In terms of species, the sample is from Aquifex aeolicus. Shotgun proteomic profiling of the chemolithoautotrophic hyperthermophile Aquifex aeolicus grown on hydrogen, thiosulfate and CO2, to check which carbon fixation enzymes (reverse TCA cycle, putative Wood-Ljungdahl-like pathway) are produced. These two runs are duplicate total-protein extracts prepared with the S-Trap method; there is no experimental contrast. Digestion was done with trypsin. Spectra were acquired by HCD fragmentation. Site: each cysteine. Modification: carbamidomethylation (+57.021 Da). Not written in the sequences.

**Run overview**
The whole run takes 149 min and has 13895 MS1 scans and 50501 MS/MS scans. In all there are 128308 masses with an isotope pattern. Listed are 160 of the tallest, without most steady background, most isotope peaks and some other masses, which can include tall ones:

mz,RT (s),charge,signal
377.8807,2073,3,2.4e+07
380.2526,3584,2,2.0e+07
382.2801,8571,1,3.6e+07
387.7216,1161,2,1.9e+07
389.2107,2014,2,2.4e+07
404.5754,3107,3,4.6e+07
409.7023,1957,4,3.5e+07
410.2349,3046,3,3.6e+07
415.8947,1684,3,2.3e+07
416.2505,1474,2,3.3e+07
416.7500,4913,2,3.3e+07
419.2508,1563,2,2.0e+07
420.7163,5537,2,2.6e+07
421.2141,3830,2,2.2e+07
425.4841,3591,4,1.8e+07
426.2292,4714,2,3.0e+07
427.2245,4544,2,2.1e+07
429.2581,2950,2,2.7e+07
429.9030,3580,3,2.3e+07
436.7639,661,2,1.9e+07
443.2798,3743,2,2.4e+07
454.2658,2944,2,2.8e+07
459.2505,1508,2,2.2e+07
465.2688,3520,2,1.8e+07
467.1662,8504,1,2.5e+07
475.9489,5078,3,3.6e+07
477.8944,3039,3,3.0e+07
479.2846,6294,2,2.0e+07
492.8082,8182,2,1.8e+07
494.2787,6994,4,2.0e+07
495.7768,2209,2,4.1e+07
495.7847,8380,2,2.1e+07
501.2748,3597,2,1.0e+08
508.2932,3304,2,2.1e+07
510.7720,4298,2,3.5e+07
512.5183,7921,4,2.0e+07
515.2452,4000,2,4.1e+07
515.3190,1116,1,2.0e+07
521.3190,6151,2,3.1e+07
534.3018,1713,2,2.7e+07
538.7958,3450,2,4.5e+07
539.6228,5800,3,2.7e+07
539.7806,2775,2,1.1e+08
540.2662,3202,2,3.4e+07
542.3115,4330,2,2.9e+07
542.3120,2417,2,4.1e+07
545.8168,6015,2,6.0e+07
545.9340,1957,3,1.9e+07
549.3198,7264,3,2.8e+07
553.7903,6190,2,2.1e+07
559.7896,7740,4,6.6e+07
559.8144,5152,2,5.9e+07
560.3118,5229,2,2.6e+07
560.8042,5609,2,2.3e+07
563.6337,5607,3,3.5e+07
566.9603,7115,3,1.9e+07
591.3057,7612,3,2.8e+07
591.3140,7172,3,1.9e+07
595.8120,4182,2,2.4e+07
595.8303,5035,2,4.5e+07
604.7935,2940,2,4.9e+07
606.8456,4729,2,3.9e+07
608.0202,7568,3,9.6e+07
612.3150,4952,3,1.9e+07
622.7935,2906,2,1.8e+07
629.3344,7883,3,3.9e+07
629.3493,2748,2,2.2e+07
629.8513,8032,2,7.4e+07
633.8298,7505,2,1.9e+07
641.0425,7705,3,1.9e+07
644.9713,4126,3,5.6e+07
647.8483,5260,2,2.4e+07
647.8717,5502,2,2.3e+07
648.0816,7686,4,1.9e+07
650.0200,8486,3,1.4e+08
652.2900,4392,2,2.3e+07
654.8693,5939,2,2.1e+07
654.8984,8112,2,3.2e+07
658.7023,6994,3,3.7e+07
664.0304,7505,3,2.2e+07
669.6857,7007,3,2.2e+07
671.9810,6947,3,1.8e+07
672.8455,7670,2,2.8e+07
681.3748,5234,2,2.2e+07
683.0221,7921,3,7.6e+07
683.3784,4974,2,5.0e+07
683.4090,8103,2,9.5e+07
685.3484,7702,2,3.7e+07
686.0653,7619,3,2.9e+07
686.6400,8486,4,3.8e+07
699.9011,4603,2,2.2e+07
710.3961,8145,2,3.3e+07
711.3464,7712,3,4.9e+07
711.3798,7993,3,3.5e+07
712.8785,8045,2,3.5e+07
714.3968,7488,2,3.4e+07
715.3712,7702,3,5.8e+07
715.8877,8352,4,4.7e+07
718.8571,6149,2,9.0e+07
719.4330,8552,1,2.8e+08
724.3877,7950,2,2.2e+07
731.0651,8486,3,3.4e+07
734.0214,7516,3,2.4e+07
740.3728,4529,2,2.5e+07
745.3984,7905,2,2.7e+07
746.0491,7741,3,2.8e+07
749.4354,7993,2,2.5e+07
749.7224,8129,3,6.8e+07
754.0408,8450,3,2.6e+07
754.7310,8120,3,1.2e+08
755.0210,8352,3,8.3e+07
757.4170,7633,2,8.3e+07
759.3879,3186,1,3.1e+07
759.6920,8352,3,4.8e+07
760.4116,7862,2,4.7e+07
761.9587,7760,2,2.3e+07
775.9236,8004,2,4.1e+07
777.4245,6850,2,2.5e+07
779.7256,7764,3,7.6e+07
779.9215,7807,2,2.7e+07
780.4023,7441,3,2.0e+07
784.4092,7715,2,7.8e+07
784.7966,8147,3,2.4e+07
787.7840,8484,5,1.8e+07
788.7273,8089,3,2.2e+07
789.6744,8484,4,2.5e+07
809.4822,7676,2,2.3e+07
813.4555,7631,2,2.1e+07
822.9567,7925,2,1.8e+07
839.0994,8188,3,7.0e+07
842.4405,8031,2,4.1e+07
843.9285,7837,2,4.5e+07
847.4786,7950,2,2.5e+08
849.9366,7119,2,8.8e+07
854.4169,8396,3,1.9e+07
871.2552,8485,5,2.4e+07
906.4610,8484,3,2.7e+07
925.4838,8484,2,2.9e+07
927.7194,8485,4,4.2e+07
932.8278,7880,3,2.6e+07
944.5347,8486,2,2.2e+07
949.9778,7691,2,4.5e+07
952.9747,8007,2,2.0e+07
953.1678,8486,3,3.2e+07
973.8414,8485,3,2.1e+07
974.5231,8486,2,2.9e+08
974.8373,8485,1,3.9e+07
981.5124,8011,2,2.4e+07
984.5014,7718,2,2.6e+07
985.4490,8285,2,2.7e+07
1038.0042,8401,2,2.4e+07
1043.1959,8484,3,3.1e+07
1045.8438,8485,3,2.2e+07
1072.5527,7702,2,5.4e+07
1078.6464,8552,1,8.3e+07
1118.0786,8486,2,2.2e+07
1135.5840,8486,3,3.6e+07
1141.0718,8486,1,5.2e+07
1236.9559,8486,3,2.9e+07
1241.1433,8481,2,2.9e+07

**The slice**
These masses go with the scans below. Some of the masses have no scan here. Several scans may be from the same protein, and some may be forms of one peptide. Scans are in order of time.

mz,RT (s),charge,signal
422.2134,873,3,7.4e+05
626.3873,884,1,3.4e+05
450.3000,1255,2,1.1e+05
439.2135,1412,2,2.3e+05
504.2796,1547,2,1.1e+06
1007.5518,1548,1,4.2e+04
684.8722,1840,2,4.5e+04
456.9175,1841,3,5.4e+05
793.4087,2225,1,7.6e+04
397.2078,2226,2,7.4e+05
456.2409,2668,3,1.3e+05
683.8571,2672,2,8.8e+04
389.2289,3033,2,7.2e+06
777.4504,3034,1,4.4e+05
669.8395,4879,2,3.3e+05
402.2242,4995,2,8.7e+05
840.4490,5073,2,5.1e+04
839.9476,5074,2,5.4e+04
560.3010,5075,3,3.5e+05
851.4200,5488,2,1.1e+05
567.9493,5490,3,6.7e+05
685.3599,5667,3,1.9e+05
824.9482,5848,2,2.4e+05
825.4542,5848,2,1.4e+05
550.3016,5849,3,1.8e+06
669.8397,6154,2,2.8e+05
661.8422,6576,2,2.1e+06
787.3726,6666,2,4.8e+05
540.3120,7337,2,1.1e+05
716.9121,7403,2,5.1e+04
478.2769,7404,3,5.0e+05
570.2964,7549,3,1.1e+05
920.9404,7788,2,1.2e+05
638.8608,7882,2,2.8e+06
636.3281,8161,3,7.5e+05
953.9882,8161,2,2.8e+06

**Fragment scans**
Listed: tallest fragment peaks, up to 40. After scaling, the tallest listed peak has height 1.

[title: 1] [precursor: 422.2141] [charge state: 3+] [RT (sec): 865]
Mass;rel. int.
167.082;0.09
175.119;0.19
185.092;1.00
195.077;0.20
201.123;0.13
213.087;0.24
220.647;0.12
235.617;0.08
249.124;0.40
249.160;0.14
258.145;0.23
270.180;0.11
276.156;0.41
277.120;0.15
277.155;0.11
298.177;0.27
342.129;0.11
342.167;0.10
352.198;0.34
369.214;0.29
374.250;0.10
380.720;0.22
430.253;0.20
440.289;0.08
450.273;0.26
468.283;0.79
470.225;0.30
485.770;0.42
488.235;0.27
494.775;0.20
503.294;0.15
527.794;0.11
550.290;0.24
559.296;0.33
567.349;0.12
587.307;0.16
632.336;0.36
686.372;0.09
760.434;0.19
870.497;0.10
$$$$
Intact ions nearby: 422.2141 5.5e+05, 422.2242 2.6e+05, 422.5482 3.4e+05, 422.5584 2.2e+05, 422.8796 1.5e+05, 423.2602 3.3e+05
Likeliest peptide: no peptide assigned

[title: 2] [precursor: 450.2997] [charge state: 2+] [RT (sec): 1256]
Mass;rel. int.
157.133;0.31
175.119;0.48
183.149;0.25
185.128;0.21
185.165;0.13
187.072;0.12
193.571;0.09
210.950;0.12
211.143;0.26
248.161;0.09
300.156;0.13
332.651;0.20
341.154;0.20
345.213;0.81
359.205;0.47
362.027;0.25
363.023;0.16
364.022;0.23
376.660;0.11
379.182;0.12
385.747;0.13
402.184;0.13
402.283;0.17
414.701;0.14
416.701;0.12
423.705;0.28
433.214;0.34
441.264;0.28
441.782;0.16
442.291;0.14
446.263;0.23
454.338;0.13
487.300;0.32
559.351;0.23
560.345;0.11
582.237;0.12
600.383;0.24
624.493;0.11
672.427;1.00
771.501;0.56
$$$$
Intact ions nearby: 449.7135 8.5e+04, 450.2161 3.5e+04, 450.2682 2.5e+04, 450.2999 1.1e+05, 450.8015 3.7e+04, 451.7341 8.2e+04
Likeliest peptide: KVILTPTK (confidence 99%)
Assigned peaks: 248.16 -> y2; 345.21 -> y3; 446.26 -> y4; 559.35 -> y5; 672.43 -> y6; 771.50 -> y7; 454.34 -> b4; 211.14 -> b2-NH3; 441.78 -> prec-NH3++; 300.16 -> internal TPT

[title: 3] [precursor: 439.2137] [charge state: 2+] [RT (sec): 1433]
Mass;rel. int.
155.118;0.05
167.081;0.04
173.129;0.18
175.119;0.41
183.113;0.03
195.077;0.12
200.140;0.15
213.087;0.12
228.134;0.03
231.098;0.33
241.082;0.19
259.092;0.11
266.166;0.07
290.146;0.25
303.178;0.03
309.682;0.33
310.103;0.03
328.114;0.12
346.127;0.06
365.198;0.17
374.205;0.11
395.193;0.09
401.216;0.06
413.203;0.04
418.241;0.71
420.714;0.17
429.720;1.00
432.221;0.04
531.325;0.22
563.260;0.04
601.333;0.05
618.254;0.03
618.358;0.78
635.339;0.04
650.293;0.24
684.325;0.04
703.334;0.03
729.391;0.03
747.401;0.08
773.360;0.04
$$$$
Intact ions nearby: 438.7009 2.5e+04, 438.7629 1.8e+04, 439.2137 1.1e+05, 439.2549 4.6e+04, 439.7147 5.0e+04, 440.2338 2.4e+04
Likeliest peptide: NLSMEQR (confidence 90%)
Assigned peaks: 175.12 -> y1; 303.18 -> y2; 432.22 -> y3; 563.26 -> y4; 650.29 -> y5; 228.13 -> b2; 200.14 -> a2

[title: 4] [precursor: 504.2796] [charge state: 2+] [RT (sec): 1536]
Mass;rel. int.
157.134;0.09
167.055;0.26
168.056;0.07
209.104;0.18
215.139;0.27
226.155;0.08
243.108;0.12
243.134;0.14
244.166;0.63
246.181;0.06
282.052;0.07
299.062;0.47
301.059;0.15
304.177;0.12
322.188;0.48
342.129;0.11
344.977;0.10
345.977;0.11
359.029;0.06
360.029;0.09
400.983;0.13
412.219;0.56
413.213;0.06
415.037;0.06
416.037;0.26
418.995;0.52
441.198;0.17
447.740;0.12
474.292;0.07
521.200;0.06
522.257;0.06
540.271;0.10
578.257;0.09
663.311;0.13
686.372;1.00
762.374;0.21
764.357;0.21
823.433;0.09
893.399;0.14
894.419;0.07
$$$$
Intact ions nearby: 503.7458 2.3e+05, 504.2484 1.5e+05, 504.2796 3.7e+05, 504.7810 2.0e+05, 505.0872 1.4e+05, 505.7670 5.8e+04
Likeliest peptide: IAHPDEVVK (confidence 99%)
Assigned peaks: 246.18 -> y2; 474.29 -> y4; 686.37 -> y6; 823.43 -> y7; 412.22 -> y7++; 447.74 -> y8++; 322.19 -> b3; 663.31 -> b6; 762.37 -> b7; 304.18 -> b3-H2O; 157.13 -> a2; 342.13 -> internal PDE; 441.20 -> internal PDEV; 540.27 -> internal PDEVV

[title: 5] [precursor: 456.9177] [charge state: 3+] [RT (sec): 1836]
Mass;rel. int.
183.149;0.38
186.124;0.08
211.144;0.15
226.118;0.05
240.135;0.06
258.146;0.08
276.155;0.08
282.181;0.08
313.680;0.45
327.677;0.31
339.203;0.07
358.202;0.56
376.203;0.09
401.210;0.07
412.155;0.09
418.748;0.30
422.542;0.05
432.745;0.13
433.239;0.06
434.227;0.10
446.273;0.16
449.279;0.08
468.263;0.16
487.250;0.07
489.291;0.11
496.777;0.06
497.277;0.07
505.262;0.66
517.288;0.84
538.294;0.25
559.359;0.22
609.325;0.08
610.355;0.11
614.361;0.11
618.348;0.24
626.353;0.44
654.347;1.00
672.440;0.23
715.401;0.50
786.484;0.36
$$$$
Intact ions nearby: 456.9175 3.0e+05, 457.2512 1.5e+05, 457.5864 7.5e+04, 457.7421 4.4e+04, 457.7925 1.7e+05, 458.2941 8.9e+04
Likeliest peptide: RFVGGHPIAGTEK (confidence 99%)
Assigned peaks: 276.16 -> y2; 434.23 -> y4; 505.26 -> y5; 618.35 -> y6; 715.40 -> y7; 358.20 -> y7++; 517.29 -> b5; 654.35 -> b6; 327.68 -> b6++; 376.20 -> b7++; 432.75 -> b8++; 468.26 -> b9++; 496.78 -> b10++; 258.15 -> y2-H2O; 487.25 -> y5-H2O; 538.29 -> b11-H2O++; 489.29 -> a5; 626.35 -> a6; 183.15 -> internal PI-CO; 211.14 -> internal PI; 282.18 -> internal PIA; 339.20 -> internal PIAG

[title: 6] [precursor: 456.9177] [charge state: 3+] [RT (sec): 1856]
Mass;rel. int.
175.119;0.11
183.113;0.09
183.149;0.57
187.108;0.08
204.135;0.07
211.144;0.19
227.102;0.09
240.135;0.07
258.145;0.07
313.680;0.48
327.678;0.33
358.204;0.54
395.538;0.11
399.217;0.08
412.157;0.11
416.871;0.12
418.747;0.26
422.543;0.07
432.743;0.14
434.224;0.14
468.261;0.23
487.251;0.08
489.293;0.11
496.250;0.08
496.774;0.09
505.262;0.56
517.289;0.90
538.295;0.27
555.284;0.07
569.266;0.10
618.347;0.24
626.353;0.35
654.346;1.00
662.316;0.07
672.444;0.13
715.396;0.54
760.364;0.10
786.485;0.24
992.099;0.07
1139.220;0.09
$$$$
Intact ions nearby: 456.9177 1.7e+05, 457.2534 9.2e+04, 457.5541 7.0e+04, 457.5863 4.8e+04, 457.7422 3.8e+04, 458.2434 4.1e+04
The same precursor as scan 5 and at about the same time. The peaks in common include that scan's b8++, b9++, b10++, y4, y5, y6, y7 and y7++.
Likeliest peptide: RFVGGHPIAGTEK (confidence 99%)
Assigned peaks: 434.22 -> y4; 505.26 -> y5; 618.35 -> y6; 715.40 -> y7; 358.20 -> y7++; 517.29 -> b5; 654.35 -> b6; 327.68 -> b6++; 432.74 -> b8++; 468.26 -> b9++; 496.77 -> b10++; 258.15 -> y2-H2O; 487.25 -> y5-H2O; 538.30 -> b11-H2O++; 489.29 -> a5; 626.35 -> a6; 183.15 -> internal PI-CO; 211.14 -> internal PI

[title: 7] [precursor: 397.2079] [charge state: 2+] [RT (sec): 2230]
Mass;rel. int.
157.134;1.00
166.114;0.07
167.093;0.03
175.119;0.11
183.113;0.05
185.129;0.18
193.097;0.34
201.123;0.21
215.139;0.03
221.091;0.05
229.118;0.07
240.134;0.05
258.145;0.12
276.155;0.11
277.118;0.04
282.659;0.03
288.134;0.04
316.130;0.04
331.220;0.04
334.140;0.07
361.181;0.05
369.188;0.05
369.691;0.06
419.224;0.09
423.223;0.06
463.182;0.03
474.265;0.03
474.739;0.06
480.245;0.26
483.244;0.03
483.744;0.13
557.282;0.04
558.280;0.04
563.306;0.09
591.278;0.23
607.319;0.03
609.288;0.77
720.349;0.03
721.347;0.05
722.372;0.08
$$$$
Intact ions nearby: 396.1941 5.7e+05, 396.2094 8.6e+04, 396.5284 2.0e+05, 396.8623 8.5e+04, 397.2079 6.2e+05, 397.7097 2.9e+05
Likeliest peptide: AIEGFEK (confidence 99%)
Assigned peaks: 276.16 -> y2; 423.22 -> y3; 480.25 -> y4; 609.29 -> y5; 722.37 -> y6; 185.13 -> b2; 258.15 -> y2-H2O; 591.28 -> y5-H2O; 157.13 -> a2; 277.12 -> internal FE; 316.13 -> internal EGF-H2O; 334.14 -> internal EGF; 463.18 -> internal EGFE

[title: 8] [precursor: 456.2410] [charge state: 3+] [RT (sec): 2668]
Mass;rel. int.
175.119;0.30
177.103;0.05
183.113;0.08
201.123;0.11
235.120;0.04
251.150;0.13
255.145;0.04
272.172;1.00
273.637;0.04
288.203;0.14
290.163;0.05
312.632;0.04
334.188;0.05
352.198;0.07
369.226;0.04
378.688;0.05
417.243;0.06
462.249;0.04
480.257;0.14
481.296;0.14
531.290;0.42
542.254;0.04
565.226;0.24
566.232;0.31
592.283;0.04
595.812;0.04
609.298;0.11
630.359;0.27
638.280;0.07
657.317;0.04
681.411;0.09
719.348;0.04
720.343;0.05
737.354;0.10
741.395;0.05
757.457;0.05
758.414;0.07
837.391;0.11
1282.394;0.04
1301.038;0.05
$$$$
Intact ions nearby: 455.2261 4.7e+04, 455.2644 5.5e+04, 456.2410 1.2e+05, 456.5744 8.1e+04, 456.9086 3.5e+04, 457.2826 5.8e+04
Likeliest peptide: HLTQEQVNELR (confidence 99%)
Assigned peaks: 175.12 -> y1; 288.20 -> y2; 417.24 -> y3; 531.29 -> y4; 630.36 -> y5; 758.41 -> y6; 251.15 -> b2; 352.20 -> b3; 480.26 -> b4; 609.30 -> b5; 737.35 -> b6; 741.40 -> y6-NH3; 334.19 -> b3-H2O; 462.25 -> b4-H2O; 719.35 -> b6-H2O

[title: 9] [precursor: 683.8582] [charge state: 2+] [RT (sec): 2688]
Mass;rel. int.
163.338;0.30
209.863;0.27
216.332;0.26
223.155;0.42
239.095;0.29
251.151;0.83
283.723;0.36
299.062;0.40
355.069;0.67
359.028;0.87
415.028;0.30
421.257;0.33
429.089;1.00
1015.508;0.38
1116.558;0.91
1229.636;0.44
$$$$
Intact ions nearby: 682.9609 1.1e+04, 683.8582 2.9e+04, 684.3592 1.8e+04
Likeliest peptide: HLTQEQVNELR (confidence 90%)
Assigned peaks: 1015.51 -> y8; 1116.56 -> y9; 1229.64 -> y10; 251.15 -> b2; 223.16 -> a2

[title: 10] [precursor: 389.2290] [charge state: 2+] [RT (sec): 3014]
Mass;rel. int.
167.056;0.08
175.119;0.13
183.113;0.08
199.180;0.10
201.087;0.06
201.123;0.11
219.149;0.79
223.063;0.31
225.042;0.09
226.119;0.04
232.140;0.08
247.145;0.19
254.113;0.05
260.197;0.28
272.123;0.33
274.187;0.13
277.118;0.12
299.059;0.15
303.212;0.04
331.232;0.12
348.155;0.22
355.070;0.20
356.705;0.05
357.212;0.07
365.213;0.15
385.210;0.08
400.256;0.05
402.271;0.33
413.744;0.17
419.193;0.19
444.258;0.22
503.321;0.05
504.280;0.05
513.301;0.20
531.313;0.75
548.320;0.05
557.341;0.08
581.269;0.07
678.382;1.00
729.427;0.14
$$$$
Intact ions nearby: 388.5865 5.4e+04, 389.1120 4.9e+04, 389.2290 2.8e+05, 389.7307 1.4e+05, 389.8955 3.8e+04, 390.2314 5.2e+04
Likeliest peptide: VFEAALK (confidence 99%)
Assigned peaks: 260.20 -> y2; 331.23 -> y3; 402.27 -> y4; 531.31 -> y5; 678.38 -> y6; 247.15 -> b2; 513.30 -> y5-H2O; 219.15 -> a2; 201.09 -> internal EA; 254.11 -> internal EAA-H2O; 272.12 -> internal EAA; 277.12 -> internal FE; 348.16 -> internal FEA; 385.21 -> internal EAAL; 419.19 -> internal FEAA

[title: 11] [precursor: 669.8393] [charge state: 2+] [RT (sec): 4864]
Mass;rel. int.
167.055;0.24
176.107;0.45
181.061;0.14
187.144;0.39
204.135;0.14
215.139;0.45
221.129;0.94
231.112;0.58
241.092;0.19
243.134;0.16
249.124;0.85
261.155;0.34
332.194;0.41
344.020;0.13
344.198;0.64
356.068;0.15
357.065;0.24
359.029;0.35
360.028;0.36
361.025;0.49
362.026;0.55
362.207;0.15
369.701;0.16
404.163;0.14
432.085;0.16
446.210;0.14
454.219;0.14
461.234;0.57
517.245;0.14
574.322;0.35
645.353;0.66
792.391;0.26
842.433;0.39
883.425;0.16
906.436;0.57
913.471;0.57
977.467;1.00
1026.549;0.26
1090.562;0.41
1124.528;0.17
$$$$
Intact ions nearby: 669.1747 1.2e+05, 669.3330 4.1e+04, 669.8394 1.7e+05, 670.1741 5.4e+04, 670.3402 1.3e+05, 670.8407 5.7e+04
Likeliest peptide: FTIANM(ox)AIEAGGK (confidence 99%)
Assigned peaks: 204.14 -> y2; 261.16 -> y3; 332.19 -> y4; 461.23 -> y5; 574.32 -> y6; 645.35 -> y7; 792.39 -> y8; 906.44 -> y9; 977.47 -> y10; 1090.56 -> y11; 249.12 -> b2; 362.21 -> b3; 842.43 -> y9-CH4SO; 913.47 -> y10-CH4SO; 231.11 -> b2-H2O; 344.20 -> b3-H2O; 221.13 -> a2; 187.14 -> internal TI-CO; 215.14 -> internal TI; 243.13 -> internal IE; 446.21 -> internal IANM(ox)

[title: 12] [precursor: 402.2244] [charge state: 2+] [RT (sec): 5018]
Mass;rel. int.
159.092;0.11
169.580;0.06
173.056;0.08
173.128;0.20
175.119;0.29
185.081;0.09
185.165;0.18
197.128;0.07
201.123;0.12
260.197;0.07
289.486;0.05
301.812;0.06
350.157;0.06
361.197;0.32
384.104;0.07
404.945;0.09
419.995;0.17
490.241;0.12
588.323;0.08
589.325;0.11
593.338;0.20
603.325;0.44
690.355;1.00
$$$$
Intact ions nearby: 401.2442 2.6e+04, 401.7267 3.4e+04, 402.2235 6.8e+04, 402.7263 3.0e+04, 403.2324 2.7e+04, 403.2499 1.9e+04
Likeliest peptide: LSPYAPR (confidence 90%)
Assigned peaks: 175.12 -> y1; 603.33 -> y5; 690.36 -> y6; 201.12 -> b2; 173.13 -> a2

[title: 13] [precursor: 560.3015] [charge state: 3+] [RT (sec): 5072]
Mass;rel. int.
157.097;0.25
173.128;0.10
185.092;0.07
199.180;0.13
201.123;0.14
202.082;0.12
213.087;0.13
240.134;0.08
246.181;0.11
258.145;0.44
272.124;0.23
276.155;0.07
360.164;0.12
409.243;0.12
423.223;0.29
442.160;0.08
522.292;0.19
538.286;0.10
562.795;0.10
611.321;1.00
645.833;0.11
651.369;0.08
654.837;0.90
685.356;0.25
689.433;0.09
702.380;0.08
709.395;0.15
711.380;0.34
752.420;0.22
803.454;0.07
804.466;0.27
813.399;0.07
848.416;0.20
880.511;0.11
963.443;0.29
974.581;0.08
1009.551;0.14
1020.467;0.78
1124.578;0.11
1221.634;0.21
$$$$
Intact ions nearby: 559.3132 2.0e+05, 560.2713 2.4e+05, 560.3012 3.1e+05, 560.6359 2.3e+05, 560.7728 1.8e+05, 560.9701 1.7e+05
Likeliest peptide: SGIISPDEKTIEYVK (confidence 99%)
Assigned peaks: 246.18 -> y2; 409.24 -> y3; 538.29 -> y4; 651.37 -> y5; 752.42 -> y6; 880.51 -> y7; 1009.55 -> y8; 1124.58 -> y9; 562.80 -> y9++; 1221.63 -> y10; 611.32 -> y10++; 654.84 -> y11++; 711.38 -> y12++; 258.15 -> b3; 645.83 -> y11-H2O++; 702.38 -> y12-H2O++; 240.13 -> b3-H2O; 173.13 -> internal IS-CO; 185.09 -> internal SP; 201.12 -> internal IS; 213.09 -> internal PD
Further peaks fit a co-eluting peptide: VGDYYVFEK/2 at m/z 560.27, with 157.10 -> b2; 272.12 -> b3; 276.16 -> y2; 423.22 -> y3; 522.29 -> y4; 685.36 -> y5; 848.42 -> y6; 963.44 -> y7; 1020.47 -> y8

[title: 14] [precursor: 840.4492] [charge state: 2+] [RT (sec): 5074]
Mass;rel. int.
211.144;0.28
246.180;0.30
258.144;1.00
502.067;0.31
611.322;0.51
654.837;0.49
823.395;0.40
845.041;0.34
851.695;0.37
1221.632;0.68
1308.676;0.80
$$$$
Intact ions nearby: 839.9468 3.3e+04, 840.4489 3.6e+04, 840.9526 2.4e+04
Likeliest peptide: SGIISPDEKTIEYVK via the M+1 peak (confidence 90%)
Assigned peaks: 246.18 -> y2; 1221.63 -> y10; 611.32 -> y10++; 1308.68 -> y11; 654.84 -> y11++; 258.14 -> b3

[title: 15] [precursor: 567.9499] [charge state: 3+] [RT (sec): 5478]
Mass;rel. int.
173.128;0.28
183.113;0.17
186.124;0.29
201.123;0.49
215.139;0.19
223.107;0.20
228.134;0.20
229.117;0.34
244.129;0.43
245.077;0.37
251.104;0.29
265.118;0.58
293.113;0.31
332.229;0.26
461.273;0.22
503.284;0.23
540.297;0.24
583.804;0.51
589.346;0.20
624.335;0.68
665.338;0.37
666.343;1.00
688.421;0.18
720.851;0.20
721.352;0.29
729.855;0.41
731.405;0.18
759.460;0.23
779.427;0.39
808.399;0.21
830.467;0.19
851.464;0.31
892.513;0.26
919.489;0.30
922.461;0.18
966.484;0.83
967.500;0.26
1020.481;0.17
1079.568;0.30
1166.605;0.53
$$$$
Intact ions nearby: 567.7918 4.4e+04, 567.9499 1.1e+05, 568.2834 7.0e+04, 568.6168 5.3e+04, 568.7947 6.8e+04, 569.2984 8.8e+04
Likeliest peptide: SGVEYSLDNLYEGKK (confidence 99%)
Assigned peaks: 332.23 -> y3; 461.27 -> y4; 624.34 -> y5; 851.46 -> y7; 966.48 -> y8; 1079.57 -> y9; 540.30 -> y9++; 1166.61 -> y10; 583.80 -> y10++; 665.34 -> y11++; 729.86 -> y12++; 244.13 -> b3; 720.85 -> y12-H2O++; 721.35 -> y12-NH3++; 173.13 -> internal SL-CO; 183.11 -> internal SL-H2O; 186.12 -> internal GK; 201.12 -> internal SL; 223.11 -> internal YS-CO; 228.13 -> internal NL; 229.12 -> internal VE; 251.10 -> internal YS; 265.12 -> internal EY-CO; 293.11 -> internal EY
Further peaks fit a co-eluting peptide: EDLLYENLK/2 at m/z 568.80, with 245.08 -> b2; 503.28 -> y4; 666.34 -> y5; 779.43 -> y6; 892.51 -> y7

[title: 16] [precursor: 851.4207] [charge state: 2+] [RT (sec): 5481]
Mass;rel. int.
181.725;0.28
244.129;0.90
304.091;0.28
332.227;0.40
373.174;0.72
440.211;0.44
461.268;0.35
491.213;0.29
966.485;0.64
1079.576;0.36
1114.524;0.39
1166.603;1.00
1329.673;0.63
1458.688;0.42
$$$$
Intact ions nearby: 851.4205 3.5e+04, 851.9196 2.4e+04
The same neutral mass as scan 15, at another charge and at about the same time. Shared peaks include that scan's b3, y3, y4, y8, y9 and y10.
Likeliest peptide: SGVEYSLDNLYEGKK (confidence 99%)
Assigned peaks: 332.23 -> y3; 461.27 -> y4; 966.49 -> y8; 1079.58 -> y9; 1166.60 -> y10; 1329.67 -> y11; 1458.69 -> y12; 244.13 -> b3; 373.17 -> b4

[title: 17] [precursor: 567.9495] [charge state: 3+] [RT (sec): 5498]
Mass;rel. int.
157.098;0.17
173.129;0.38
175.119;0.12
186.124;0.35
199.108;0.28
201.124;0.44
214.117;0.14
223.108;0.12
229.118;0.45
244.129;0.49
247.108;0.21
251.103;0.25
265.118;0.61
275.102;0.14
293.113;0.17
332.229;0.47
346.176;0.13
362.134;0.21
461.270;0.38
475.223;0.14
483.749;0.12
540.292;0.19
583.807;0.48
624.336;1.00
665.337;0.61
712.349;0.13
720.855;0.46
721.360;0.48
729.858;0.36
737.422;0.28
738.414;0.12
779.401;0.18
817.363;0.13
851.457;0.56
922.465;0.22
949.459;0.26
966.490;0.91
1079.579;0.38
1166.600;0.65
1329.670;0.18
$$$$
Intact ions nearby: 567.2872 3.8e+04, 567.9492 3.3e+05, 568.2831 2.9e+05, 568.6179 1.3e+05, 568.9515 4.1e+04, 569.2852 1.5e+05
Same neutral mass as scan 16, at another charge and at about the same time. The peaks in common include scan 16's b3, y3, y4, y8, y9, y10 and y11.
Likeliest peptide: SGVEYSLDNLYEGKK (confidence 99%)
Assigned peaks: 332.23 -> y3; 461.27 -> y4; 624.34 -> y5; 737.42 -> y6; 851.46 -> y7; 966.49 -> y8; 483.75 -> y8++; 1079.58 -> y9; 540.29 -> y9++; 1166.60 -> y10; 583.81 -> y10++; 1329.67 -> y11; 665.34 -> y11++; 729.86 -> y12++; 779.40 -> y13++; 244.13 -> b3; 949.46 -> y8-NH3; 720.86 -> y12-H2O++; 157.10 -> internal GV; 173.13 -> internal SL-CO; 186.12 -> internal GK; 201.12 -> internal SL; 223.11 -> internal YS-CO; 229.12 -> internal VE; 251.10 -> internal YS; 265.12 -> internal EY-CO; 275.10 -> internal EY-H2O; 293.11 -> internal EY; 721.36 -> y12-H2O++ 13C

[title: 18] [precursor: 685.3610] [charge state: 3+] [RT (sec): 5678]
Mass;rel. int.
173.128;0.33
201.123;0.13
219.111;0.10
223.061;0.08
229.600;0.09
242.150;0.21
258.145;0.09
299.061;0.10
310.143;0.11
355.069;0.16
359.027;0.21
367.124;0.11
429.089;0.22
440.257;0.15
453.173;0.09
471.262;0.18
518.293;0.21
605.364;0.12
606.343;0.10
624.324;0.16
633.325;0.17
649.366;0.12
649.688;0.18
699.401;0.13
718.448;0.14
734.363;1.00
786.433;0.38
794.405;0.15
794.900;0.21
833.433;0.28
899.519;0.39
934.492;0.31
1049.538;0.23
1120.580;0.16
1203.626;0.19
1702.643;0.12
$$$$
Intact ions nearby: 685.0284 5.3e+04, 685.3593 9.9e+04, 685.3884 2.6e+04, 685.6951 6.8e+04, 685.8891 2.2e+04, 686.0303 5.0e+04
Likeliest peptide: KLSYILSEDATVTDQGSVK (confidence 90%)
Assigned peaks: 518.29 -> y5; 633.33 -> y6; 734.36 -> y7; 833.43 -> y8; 934.49 -> y9; 605.36 -> b5; 718.45 -> b6; 1049.54 -> b9; 1120.58 -> b10; 1203.63 -> b11-H2O

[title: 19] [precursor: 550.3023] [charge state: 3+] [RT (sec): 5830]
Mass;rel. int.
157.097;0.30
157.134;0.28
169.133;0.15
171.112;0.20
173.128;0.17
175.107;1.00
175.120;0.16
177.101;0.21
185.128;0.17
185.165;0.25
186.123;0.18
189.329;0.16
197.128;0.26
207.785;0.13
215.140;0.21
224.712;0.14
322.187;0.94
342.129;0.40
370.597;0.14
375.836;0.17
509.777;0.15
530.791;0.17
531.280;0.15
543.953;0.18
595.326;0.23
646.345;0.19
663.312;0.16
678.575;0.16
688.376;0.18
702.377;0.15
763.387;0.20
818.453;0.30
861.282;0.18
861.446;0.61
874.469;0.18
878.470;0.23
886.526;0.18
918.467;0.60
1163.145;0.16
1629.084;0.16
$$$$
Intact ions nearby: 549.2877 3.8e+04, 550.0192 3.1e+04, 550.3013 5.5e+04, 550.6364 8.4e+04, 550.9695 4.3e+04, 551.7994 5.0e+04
Likeliest peptide: IAHPDEVVKAETLAGV (confidence 99%)
Assigned peaks: 175.11 -> y2; 185.13 -> b2; 322.19 -> b3; 663.31 -> b6; 861.45 -> b8; 530.79 -> b10++; 702.38 -> b13++; 157.10 -> y2-H2O; 157.13 -> a2; 342.13 -> internal PDE

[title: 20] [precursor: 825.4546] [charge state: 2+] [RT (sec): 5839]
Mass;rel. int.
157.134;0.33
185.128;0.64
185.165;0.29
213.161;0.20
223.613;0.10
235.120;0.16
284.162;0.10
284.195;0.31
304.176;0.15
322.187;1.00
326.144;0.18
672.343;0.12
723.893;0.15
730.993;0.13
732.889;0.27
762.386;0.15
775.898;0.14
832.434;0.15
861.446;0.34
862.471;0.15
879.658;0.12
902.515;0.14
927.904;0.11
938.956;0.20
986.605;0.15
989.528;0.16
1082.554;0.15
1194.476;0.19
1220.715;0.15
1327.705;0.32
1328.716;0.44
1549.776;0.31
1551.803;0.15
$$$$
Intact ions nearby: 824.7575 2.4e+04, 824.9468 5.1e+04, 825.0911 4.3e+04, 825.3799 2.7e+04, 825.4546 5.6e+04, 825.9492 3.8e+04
Likeliest peptide: IAHPDEVVKAETLAGV via the M+1 peak (confidence 75%)
Assigned peaks: 986.61 -> y10; 1327.71 -> y13; 732.89 -> y14++; 185.13 -> b2; 322.19 -> b3; 762.39 -> b7; 861.45 -> b8; 989.53 -> b9; 723.89 -> y14-H2O++; 304.18 -> b3-H2O; 157.13 -> a2; 235.12 -> internal HP; 1328.72 -> y13 13C

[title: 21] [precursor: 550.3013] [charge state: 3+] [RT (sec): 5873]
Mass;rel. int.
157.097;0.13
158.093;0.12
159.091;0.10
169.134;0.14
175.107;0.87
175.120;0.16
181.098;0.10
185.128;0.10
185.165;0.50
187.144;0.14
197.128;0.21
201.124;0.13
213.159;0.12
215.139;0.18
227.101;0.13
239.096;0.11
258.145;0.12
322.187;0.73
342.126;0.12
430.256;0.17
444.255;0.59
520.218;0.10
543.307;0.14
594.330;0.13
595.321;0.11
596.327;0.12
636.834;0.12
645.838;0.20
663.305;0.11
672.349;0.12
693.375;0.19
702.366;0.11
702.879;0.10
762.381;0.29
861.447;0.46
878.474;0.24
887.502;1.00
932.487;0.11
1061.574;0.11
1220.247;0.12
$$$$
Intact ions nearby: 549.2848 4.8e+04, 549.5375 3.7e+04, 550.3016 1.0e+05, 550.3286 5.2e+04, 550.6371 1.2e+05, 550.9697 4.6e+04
The same precursor as scan 19. The peaks in common include scan 19's b2, b3, b6, b8, b13++ and y2.
Likeliest peptide: IAHPDEVVKAETLAGV (confidence 99%)
Assigned peaks: 175.11 -> y2; 887.50 -> y9; 444.26 -> y9++; 185.13 -> b2; 322.19 -> b3; 663.31 -> b6; 762.38 -> b7; 861.45 -> b8; 595.32 -> b11++; 645.84 -> b12++; 702.37 -> b13++; 157.10 -> y2-H2O; 636.83 -> b12-H2O++; 693.38 -> b13-H2O++; 187.14 -> internal TL-CO; 197.13 -> internal TL-H2O; 215.14 -> internal TL; 342.13 -> internal PDE

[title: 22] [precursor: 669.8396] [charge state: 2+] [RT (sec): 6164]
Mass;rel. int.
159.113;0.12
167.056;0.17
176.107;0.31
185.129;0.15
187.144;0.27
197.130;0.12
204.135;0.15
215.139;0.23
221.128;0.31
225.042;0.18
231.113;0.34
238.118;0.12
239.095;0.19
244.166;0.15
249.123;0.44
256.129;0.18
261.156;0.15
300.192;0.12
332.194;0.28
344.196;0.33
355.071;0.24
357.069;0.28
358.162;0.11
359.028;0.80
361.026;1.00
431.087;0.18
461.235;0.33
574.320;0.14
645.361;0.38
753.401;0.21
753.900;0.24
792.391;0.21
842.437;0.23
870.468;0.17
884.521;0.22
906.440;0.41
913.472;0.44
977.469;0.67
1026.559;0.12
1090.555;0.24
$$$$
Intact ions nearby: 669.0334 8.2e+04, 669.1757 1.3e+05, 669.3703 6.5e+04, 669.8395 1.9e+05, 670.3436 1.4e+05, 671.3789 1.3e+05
Same precursor as scan 11, but 22 min later. Recurring here: scan 11's y4, y5, y6, y7, y8, y9, y10 and y11.
Likeliest peptide: FTIANM(ox)AIEAGGK (confidence 99%)
Assigned peaks: 204.14 -> y2; 261.16 -> y3; 332.19 -> y4; 461.24 -> y5; 574.32 -> y6; 645.36 -> y7; 792.39 -> y8; 906.44 -> y9; 977.47 -> y10; 1090.56 -> y11; 249.12 -> b2; 842.44 -> y9-CH4SO; 913.47 -> y10-CH4SO; 1026.56 -> y11-CH4SO; 231.11 -> b2-H2O; 344.20 -> b3-H2O; 221.13 -> a2; 185.13 -> internal IA; 187.14 -> internal TI-CO; 197.13 -> internal TI-H2O; 215.14 -> internal TI

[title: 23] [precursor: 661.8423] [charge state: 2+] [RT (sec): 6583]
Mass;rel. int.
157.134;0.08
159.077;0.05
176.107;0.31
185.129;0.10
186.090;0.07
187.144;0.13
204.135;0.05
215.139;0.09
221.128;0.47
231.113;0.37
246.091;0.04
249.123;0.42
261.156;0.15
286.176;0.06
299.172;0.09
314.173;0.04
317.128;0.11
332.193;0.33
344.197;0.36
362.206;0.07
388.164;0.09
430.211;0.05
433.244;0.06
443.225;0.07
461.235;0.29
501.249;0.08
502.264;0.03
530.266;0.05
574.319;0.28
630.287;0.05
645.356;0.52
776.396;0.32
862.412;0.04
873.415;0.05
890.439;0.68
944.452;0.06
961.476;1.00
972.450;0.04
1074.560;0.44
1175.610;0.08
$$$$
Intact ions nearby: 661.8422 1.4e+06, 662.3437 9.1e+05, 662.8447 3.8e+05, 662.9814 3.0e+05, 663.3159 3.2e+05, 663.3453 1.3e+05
Against scan 11, the neutral mass is about 15.99 Da lighter. Recurring here: that scan's b2, b3, y2, y3, y4, y5, y6 and y7. Moved by the same mass: that scan's y8 to 776.40, y9 to 890.44, y10 to 961.48, y11 to 1074.56.
Likeliest peptide: FTIANMAIEAGGK (confidence 99%)
Assigned peaks: 204.14 -> y2; 261.16 -> y3; 332.19 -> y4; 461.24 -> y5; 574.32 -> y6; 645.36 -> y7; 776.40 -> y8; 890.44 -> y9; 961.48 -> y10; 1074.56 -> y11; 1175.61 -> y12; 249.12 -> b2; 362.21 -> b3; 433.24 -> b4; 443.23 -> y5-H2O; 314.17 -> y7-H2O++; 873.42 -> y9-NH3; 944.45 -> y10-NH3; 231.11 -> b2-H2O; 344.20 -> b3-H2O; 530.27 -> b5-NH3; 221.13 -> a2; 157.13 -> internal IA-CO; 185.13 -> internal IA; 187.14 -> internal TI-CO; 215.14 -> internal TI; 246.09 -> internal NM; 286.18 -> internal TIA; 299.17 -> internal IAN; 317.13 -> internal ANM; 388.16 -> internal ANMA; 430.21 -> internal IANM

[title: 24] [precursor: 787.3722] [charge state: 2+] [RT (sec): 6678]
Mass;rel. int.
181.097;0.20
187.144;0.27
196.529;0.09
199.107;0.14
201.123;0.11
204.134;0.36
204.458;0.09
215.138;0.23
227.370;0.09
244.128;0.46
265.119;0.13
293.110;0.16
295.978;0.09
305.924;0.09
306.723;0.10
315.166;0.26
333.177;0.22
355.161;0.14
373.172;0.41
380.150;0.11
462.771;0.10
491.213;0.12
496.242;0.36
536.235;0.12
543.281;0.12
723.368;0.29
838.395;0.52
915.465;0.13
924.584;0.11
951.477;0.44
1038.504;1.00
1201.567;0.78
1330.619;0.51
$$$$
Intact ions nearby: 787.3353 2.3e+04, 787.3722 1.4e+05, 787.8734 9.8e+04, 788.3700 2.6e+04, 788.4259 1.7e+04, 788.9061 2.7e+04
Against scan 17, the neutral mass is about 128.10 Da lighter. The peaks in common include scan 17's b3. Moved by the same mass: scan 17's y3 to 204.13 (y2 here), y4 to 333.18 (y3 here), y5 to 496.24 (y4 here), y7 to 723.37 (y6 here), y8 to 838.40 (y7 here).
Likeliest peptide: SGVEYSLDNLYEGK (confidence 99%)
Assigned peaks: 204.13 -> y2; 333.18 -> y3; 496.24 -> y4; 723.37 -> y6; 838.40 -> y7; 951.48 -> y8; 1038.50 -> y9; 1201.57 -> y10; 1330.62 -> y11; 244.13 -> b3; 373.17 -> b4; 536.24 -> b5; 315.17 -> y3-H2O; 355.16 -> b4-H2O; 201.12 -> internal SL

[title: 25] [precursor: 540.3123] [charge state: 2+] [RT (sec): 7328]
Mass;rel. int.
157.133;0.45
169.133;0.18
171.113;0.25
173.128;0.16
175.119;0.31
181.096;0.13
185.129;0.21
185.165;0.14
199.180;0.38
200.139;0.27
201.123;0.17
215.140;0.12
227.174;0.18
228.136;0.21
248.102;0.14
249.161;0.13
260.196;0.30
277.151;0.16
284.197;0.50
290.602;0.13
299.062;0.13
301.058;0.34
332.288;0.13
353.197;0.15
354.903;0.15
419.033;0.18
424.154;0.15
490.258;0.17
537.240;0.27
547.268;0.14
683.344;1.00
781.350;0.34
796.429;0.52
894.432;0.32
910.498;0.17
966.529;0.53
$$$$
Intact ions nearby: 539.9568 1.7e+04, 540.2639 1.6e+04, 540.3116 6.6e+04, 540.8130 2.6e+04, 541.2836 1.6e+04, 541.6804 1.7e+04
Likeliest peptide: LGLIYMEIK (confidence 99%)
Assigned peaks: 260.20 -> y2; 683.34 -> y5; 796.43 -> y6; 966.53 -> y8; 171.11 -> b2; 284.20 -> b3; 424.15 -> internal YME; 537.24 -> internal IYME

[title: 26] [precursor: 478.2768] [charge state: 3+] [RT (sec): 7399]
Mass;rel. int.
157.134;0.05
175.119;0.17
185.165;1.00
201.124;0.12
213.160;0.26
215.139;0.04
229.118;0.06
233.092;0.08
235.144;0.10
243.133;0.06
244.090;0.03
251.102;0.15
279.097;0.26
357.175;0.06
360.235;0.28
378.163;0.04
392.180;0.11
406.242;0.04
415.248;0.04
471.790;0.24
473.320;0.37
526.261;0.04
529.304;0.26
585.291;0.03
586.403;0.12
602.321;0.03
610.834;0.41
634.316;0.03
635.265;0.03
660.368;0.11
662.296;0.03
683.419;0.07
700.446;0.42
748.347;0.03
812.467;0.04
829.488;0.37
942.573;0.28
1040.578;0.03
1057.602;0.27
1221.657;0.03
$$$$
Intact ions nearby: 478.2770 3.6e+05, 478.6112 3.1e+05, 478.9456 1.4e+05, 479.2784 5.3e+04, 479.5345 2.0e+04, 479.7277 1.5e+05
Likeliest peptide: LVYDLENILGKR (confidence 99%)
Assigned peaks: 175.12 -> y1; 360.24 -> y3; 473.32 -> y4; 586.40 -> y5; 700.45 -> y6; 829.49 -> y7; 415.25 -> y7++; 942.57 -> y8; 471.79 -> y8++; 1057.60 -> y9; 529.30 -> y9++; 610.83 -> y10++; 660.37 -> y11++; 213.16 -> b2; 683.42 -> y6-NH3; 812.47 -> y7-NH3; 406.24 -> y7-H2O++; 1040.58 -> y9-NH3; 602.32 -> y10-NH3++; 185.17 -> a2; 201.12 -> internal DL-CO; 215.14 -> internal LE-CO; 229.12 -> internal DL; 243.13 -> internal LE; 244.09 -> internal EN; 251.10 -> internal YD-CO; 279.10 -> internal YD; 357.18 -> internal LEN; 378.16 -> internal VYD; 392.18 -> internal YDL

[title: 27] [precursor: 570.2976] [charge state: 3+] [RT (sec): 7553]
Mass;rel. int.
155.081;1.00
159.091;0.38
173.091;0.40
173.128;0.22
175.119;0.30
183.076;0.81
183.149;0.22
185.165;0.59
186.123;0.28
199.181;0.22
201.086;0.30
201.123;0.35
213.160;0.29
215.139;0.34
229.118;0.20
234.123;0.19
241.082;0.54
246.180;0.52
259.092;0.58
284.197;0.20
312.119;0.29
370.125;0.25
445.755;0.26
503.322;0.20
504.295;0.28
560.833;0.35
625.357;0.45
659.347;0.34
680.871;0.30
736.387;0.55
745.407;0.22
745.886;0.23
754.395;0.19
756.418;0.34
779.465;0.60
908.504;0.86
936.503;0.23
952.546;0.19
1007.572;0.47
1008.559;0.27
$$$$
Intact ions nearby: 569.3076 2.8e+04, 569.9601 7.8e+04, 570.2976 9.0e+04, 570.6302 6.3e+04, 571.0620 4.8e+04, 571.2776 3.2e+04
Likeliest peptide: EAEEELVEYLKEVK via the M+1 peak (confidence 99%)
Assigned peaks: 246.18 -> y2; 503.32 -> y4; 779.47 -> y6; 908.50 -> y7; 1007.57 -> y8; 504.30 -> y8++; 560.83 -> y9++; 625.36 -> y10++; 754.40 -> y12++; 201.09 -> b2; 445.76 -> y7-H2O++; 680.87 -> y11-H2O++; 745.89 -> y12-NH3++; 183.08 -> b2-H2O; 312.12 -> b3-H2O; 173.09 -> a2; 185.17 -> internal LV-CO; 201.12 -> internal VE-CO; 213.16 -> internal LV; 229.12 -> internal VE; 241.08 -> internal EE-H2O; 259.09 -> internal EE

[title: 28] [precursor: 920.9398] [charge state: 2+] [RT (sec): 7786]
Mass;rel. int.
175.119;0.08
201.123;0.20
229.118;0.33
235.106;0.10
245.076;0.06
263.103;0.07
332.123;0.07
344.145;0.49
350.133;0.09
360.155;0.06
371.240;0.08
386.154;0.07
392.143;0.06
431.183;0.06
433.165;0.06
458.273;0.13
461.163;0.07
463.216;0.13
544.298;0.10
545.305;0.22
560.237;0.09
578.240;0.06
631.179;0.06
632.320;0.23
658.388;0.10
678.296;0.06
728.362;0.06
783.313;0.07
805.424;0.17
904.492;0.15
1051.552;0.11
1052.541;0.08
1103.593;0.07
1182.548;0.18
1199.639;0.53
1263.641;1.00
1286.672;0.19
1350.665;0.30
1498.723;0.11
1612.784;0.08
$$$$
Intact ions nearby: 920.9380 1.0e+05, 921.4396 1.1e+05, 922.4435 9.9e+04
Likeliest peptide: VEDFSPDFVM(ox)LSSPVR (confidence 99%)
Assigned peaks: 175.12 -> y1; 371.24 -> y3; 458.27 -> y4; 545.31 -> y5; 658.39 -> y6; 805.42 -> y7; 904.49 -> y8; 1051.55 -> y9; 1263.64 -> y11; 632.32 -> y11++; 1350.67 -> y12; 1612.78 -> y14; 229.12 -> b2; 344.15 -> b3; 578.24 -> b5; 1199.64 -> y11-CH4SO; 1286.67 -> y12-CH4SO; 560.24 -> b5-H2O; 201.12 -> a2; 235.11 -> internal FS; 245.08 -> internal ED; 263.10 -> internal DF; 332.12 -> internal DFS-H2O; 350.13 -> internal DFS; 360.16 -> internal PDF; 392.14 -> internal EDF

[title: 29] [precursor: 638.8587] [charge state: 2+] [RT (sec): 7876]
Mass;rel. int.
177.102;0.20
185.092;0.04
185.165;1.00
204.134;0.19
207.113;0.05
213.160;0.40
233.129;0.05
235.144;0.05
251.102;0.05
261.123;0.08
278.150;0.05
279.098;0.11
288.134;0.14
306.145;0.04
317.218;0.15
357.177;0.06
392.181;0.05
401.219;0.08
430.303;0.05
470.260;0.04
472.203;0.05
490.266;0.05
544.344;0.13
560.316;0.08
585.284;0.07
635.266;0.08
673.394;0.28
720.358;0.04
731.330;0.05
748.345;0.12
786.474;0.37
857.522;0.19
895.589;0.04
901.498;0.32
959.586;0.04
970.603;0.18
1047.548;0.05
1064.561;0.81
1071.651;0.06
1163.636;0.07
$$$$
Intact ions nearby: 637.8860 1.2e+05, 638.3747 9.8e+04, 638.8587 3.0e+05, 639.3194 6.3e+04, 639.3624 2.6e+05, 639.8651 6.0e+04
Against scan 26, this peptide measures about 156.11 Da lighter. Recurring here: that scan's b2. Shifted by that mass: that scan's y3 to 204.13 (y2 here), y4 to 317.22 (y3 here), y5 to 430.30 (y4 here), y6 to 544.34 (y5 here), y7 to 673.39 (y6 here).
Likeliest peptide: LVYDLENILGK (confidence 99%)
Assigned peaks: 204.13 -> y2; 317.22 -> y3; 430.30 -> y4; 544.34 -> y5; 673.39 -> y6; 786.47 -> y7; 901.50 -> y8; 1064.56 -> y9; 1163.64 -> y10; 213.16 -> b2; 185.17 -> a2; 251.10 -> internal YD-CO; 279.10 -> internal YD; 357.18 -> internal LEN; 392.18 -> internal YDL; 470.26 -> internal LENI; 472.20 -> internal DLEN

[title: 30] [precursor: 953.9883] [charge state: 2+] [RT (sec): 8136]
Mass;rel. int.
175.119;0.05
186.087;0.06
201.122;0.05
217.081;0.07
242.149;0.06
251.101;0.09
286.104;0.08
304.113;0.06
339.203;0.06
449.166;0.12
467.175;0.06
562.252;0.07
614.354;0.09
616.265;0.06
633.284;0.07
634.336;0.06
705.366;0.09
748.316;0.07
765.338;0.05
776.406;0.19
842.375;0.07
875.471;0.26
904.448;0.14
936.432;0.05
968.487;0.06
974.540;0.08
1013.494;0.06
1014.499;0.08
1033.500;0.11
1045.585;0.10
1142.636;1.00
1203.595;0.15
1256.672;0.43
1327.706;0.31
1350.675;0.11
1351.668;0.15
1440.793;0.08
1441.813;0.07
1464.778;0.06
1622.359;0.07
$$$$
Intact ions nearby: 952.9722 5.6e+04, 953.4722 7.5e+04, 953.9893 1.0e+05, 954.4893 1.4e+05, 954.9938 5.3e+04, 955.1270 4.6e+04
Likeliest peptide: SESYLANPAVVAASAIMGR (confidence 99%)
Assigned peaks: 175.12 -> y1; 634.34 -> y6; 705.37 -> y7; 776.41 -> y8; 875.47 -> y9; 974.54 -> y10; 1045.59 -> y11; 1142.64 -> y12; 1256.67 -> y13; 1327.71 -> y14; 1440.79 -> y15; 217.08 -> b2; 304.11 -> b3; 467.18 -> b4; 765.34 -> b7; 286.10 -> b3-H2O; 449.17 -> b4-H2O; 562.25 -> b5-H2O; 633.28 -> b6-H2O; 748.32 -> b7-NH3; 186.09 -> internal AN; 242.15 -> internal VAA; 251.10 -> internal SY

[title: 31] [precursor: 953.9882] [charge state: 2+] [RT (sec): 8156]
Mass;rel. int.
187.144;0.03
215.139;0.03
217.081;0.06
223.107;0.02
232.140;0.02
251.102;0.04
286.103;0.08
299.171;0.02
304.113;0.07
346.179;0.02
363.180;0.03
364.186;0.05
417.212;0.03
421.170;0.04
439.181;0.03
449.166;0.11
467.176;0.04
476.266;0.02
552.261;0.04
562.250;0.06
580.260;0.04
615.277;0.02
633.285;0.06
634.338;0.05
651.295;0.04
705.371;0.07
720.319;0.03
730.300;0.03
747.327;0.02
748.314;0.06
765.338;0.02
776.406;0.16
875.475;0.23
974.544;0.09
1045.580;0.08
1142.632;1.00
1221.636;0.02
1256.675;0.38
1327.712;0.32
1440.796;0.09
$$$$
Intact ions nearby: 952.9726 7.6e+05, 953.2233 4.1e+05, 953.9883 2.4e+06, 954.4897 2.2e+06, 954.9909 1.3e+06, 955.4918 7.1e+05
The same precursor as scan 30 and at about the same time. Shared peaks include scan 30's y8, y9, y10, y11, y12, y13, y14 and y15.
Likeliest peptide: SESYLANPAVVAASAIMGR (confidence 99%)
Assigned peaks: 232.14 -> y2; 363.18 -> y3; 476.27 -> y4; 634.34 -> y6; 705.37 -> y7; 776.41 -> y8; 875.48 -> y9; 974.54 -> y10; 1045.58 -> y11; 1142.63 -> y12; 1256.68 -> y13; 1327.71 -> y14; 1440.80 -> y15; 217.08 -> b2; 304.11 -> b3; 467.18 -> b4; 580.26 -> b5; 651.30 -> b6; 765.34 -> b7; 286.10 -> b3-H2O; 449.17 -> b4-H2O; 562.25 -> b5-H2O; 633.29 -> b6-H2O; 747.33 -> b7-H2O; 748.31 -> b7-NH3; 439.18 -> a4; 552.26 -> a5; 223.11 -> internal SY-CO; 251.10 -> internal SY; 299.17 -> internal LAN; 364.19 -> internal SYL

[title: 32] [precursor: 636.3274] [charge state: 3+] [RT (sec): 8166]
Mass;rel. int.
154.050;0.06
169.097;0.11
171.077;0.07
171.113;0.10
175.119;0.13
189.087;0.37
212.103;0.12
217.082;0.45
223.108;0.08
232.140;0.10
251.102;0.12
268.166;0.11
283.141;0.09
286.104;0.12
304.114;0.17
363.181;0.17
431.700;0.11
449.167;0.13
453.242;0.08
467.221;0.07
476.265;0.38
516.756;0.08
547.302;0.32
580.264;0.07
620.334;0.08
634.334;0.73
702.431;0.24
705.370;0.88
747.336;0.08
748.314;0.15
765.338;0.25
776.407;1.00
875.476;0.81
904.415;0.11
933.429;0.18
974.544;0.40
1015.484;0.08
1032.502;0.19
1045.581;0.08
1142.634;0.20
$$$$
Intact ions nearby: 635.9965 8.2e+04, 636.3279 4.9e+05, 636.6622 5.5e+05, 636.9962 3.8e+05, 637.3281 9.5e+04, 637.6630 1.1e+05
The same neutral mass as scan 31, in a different charge state and at about the same time. Recurring here: scan 31's y4, y6, y7, y8, y9, y10, y11 and y12.
Likeliest peptide: SESYLANPAVVAASAIMGR (confidence 99%)
Assigned peaks: 175.12 -> y1; 232.14 -> y2; 363.18 -> y3; 476.27 -> y4; 547.30 -> y5; 634.33 -> y6; 705.37 -> y7; 776.41 -> y8; 875.48 -> y9; 974.54 -> y10; 1045.58 -> y11; 1142.63 -> y12; 217.08 -> b2; 304.11 -> b3; 580.26 -> b5; 765.34 -> b7; 933.43 -> b9; 1032.50 -> b10; 620.33 -> y13-NH3++; 286.10 -> b3-H2O; 449.17 -> b4-H2O; 747.34 -> b7-H2O; 748.31 -> b7-NH3; 189.09 -> a2; 169.10 -> internal PA; 171.11 -> internal AV; 212.10 -> internal NP; 223.11 -> internal SY-CO; 251.10 -> internal SY; 268.17 -> internal PAV; 283.14 -> internal ANP

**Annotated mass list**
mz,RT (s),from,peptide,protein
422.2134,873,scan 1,no label,-
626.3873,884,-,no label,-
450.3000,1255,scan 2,KVILTPTK,tyrA
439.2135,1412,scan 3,NLSMEQR,leuC
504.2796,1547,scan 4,IAHPDEVVK,leuC
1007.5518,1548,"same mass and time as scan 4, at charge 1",IAHPDEVVK,leuC
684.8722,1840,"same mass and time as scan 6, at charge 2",RFVGGHPIAGTEK,tyrA
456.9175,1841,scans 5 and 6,RFVGGHPIAGTEK,tyrA
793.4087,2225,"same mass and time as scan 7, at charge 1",AIEGFEK,tyrA
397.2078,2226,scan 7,AIEGFEK,tyrA
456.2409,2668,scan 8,HLTQEQVNELR,dksA
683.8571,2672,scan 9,HLTQEQVNELR,dksA
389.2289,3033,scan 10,VFEAALK,leuC
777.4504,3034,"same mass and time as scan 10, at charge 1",VFEAALK,leuC
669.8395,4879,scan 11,FTIANM(ox)AIEAGGK,leuC
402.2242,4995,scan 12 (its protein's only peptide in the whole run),LSPYAPR,pnp (rests on one peptide)
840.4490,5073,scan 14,SGIISPDEKTIEYVK via the M+1 peak,leuC
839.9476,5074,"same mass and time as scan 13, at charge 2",SGIISPDEKTIEYVK,leuC
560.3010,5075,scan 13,SGIISPDEKTIEYVK,leuC
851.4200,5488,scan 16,SGVEYSLDNLYEGKK,tyrA
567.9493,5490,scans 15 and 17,SGVEYSLDNLYEGKK,tyrA
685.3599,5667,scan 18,KLSYILSEDATVTDQGSVK,tyrA
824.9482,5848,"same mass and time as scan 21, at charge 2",IAHPDEVVKAETLAGV,leuC
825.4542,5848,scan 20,IAHPDEVVKAETLAGV via the M+1 peak (uncertain),"leuC, if the peptide is right"
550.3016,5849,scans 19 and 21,IAHPDEVVKAETLAGV,leuC
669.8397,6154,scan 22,FTIANM(ox)AIEAGGK,leuC
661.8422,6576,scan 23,FTIANMAIEAGGK,leuC
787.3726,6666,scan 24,SGVEYSLDNLYEGK,tyrA
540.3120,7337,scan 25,LGLIYMEIK,Roadblock/LAMTOR2 domain-containing protein (O67700)
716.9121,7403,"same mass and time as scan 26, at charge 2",LVYDLENILGKR,tyrA
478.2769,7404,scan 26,LVYDLENILGKR,tyrA
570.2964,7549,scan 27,EAEEELVEYLKEVK via the M+1 peak,tyrA
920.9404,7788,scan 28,VEDFSPDFVM(ox)LSSPVR,tyrA
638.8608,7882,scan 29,LVYDLENILGK,tyrA
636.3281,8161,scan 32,SESYLANPAVVAASAIMGR,leuC
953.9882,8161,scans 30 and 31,SESYLANPAVVAASAIMGR,leuC

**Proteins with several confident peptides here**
- Scans 2, 5, 6, 7, 15, 16, 17, 18, 24, 26, 27, 28 and 29: 10 peptides of prephenate dehydrogenase (tyrA, O67636). These scans cover residues 87-102, 110-128, 131-176, 273-279 and 291-304 of its 311 residues.
- Scans 3, 4, 10, 11, 13, 14, 19, 21, 22, 23, 30, 31 and 32: 7 peptides of 3-isopropylmalate dehydratase large subunit (leuC, O67078). These scans cover residues 204-238, 313-319 and 398-432 of its 432 residues. Scan 20 may belong here too.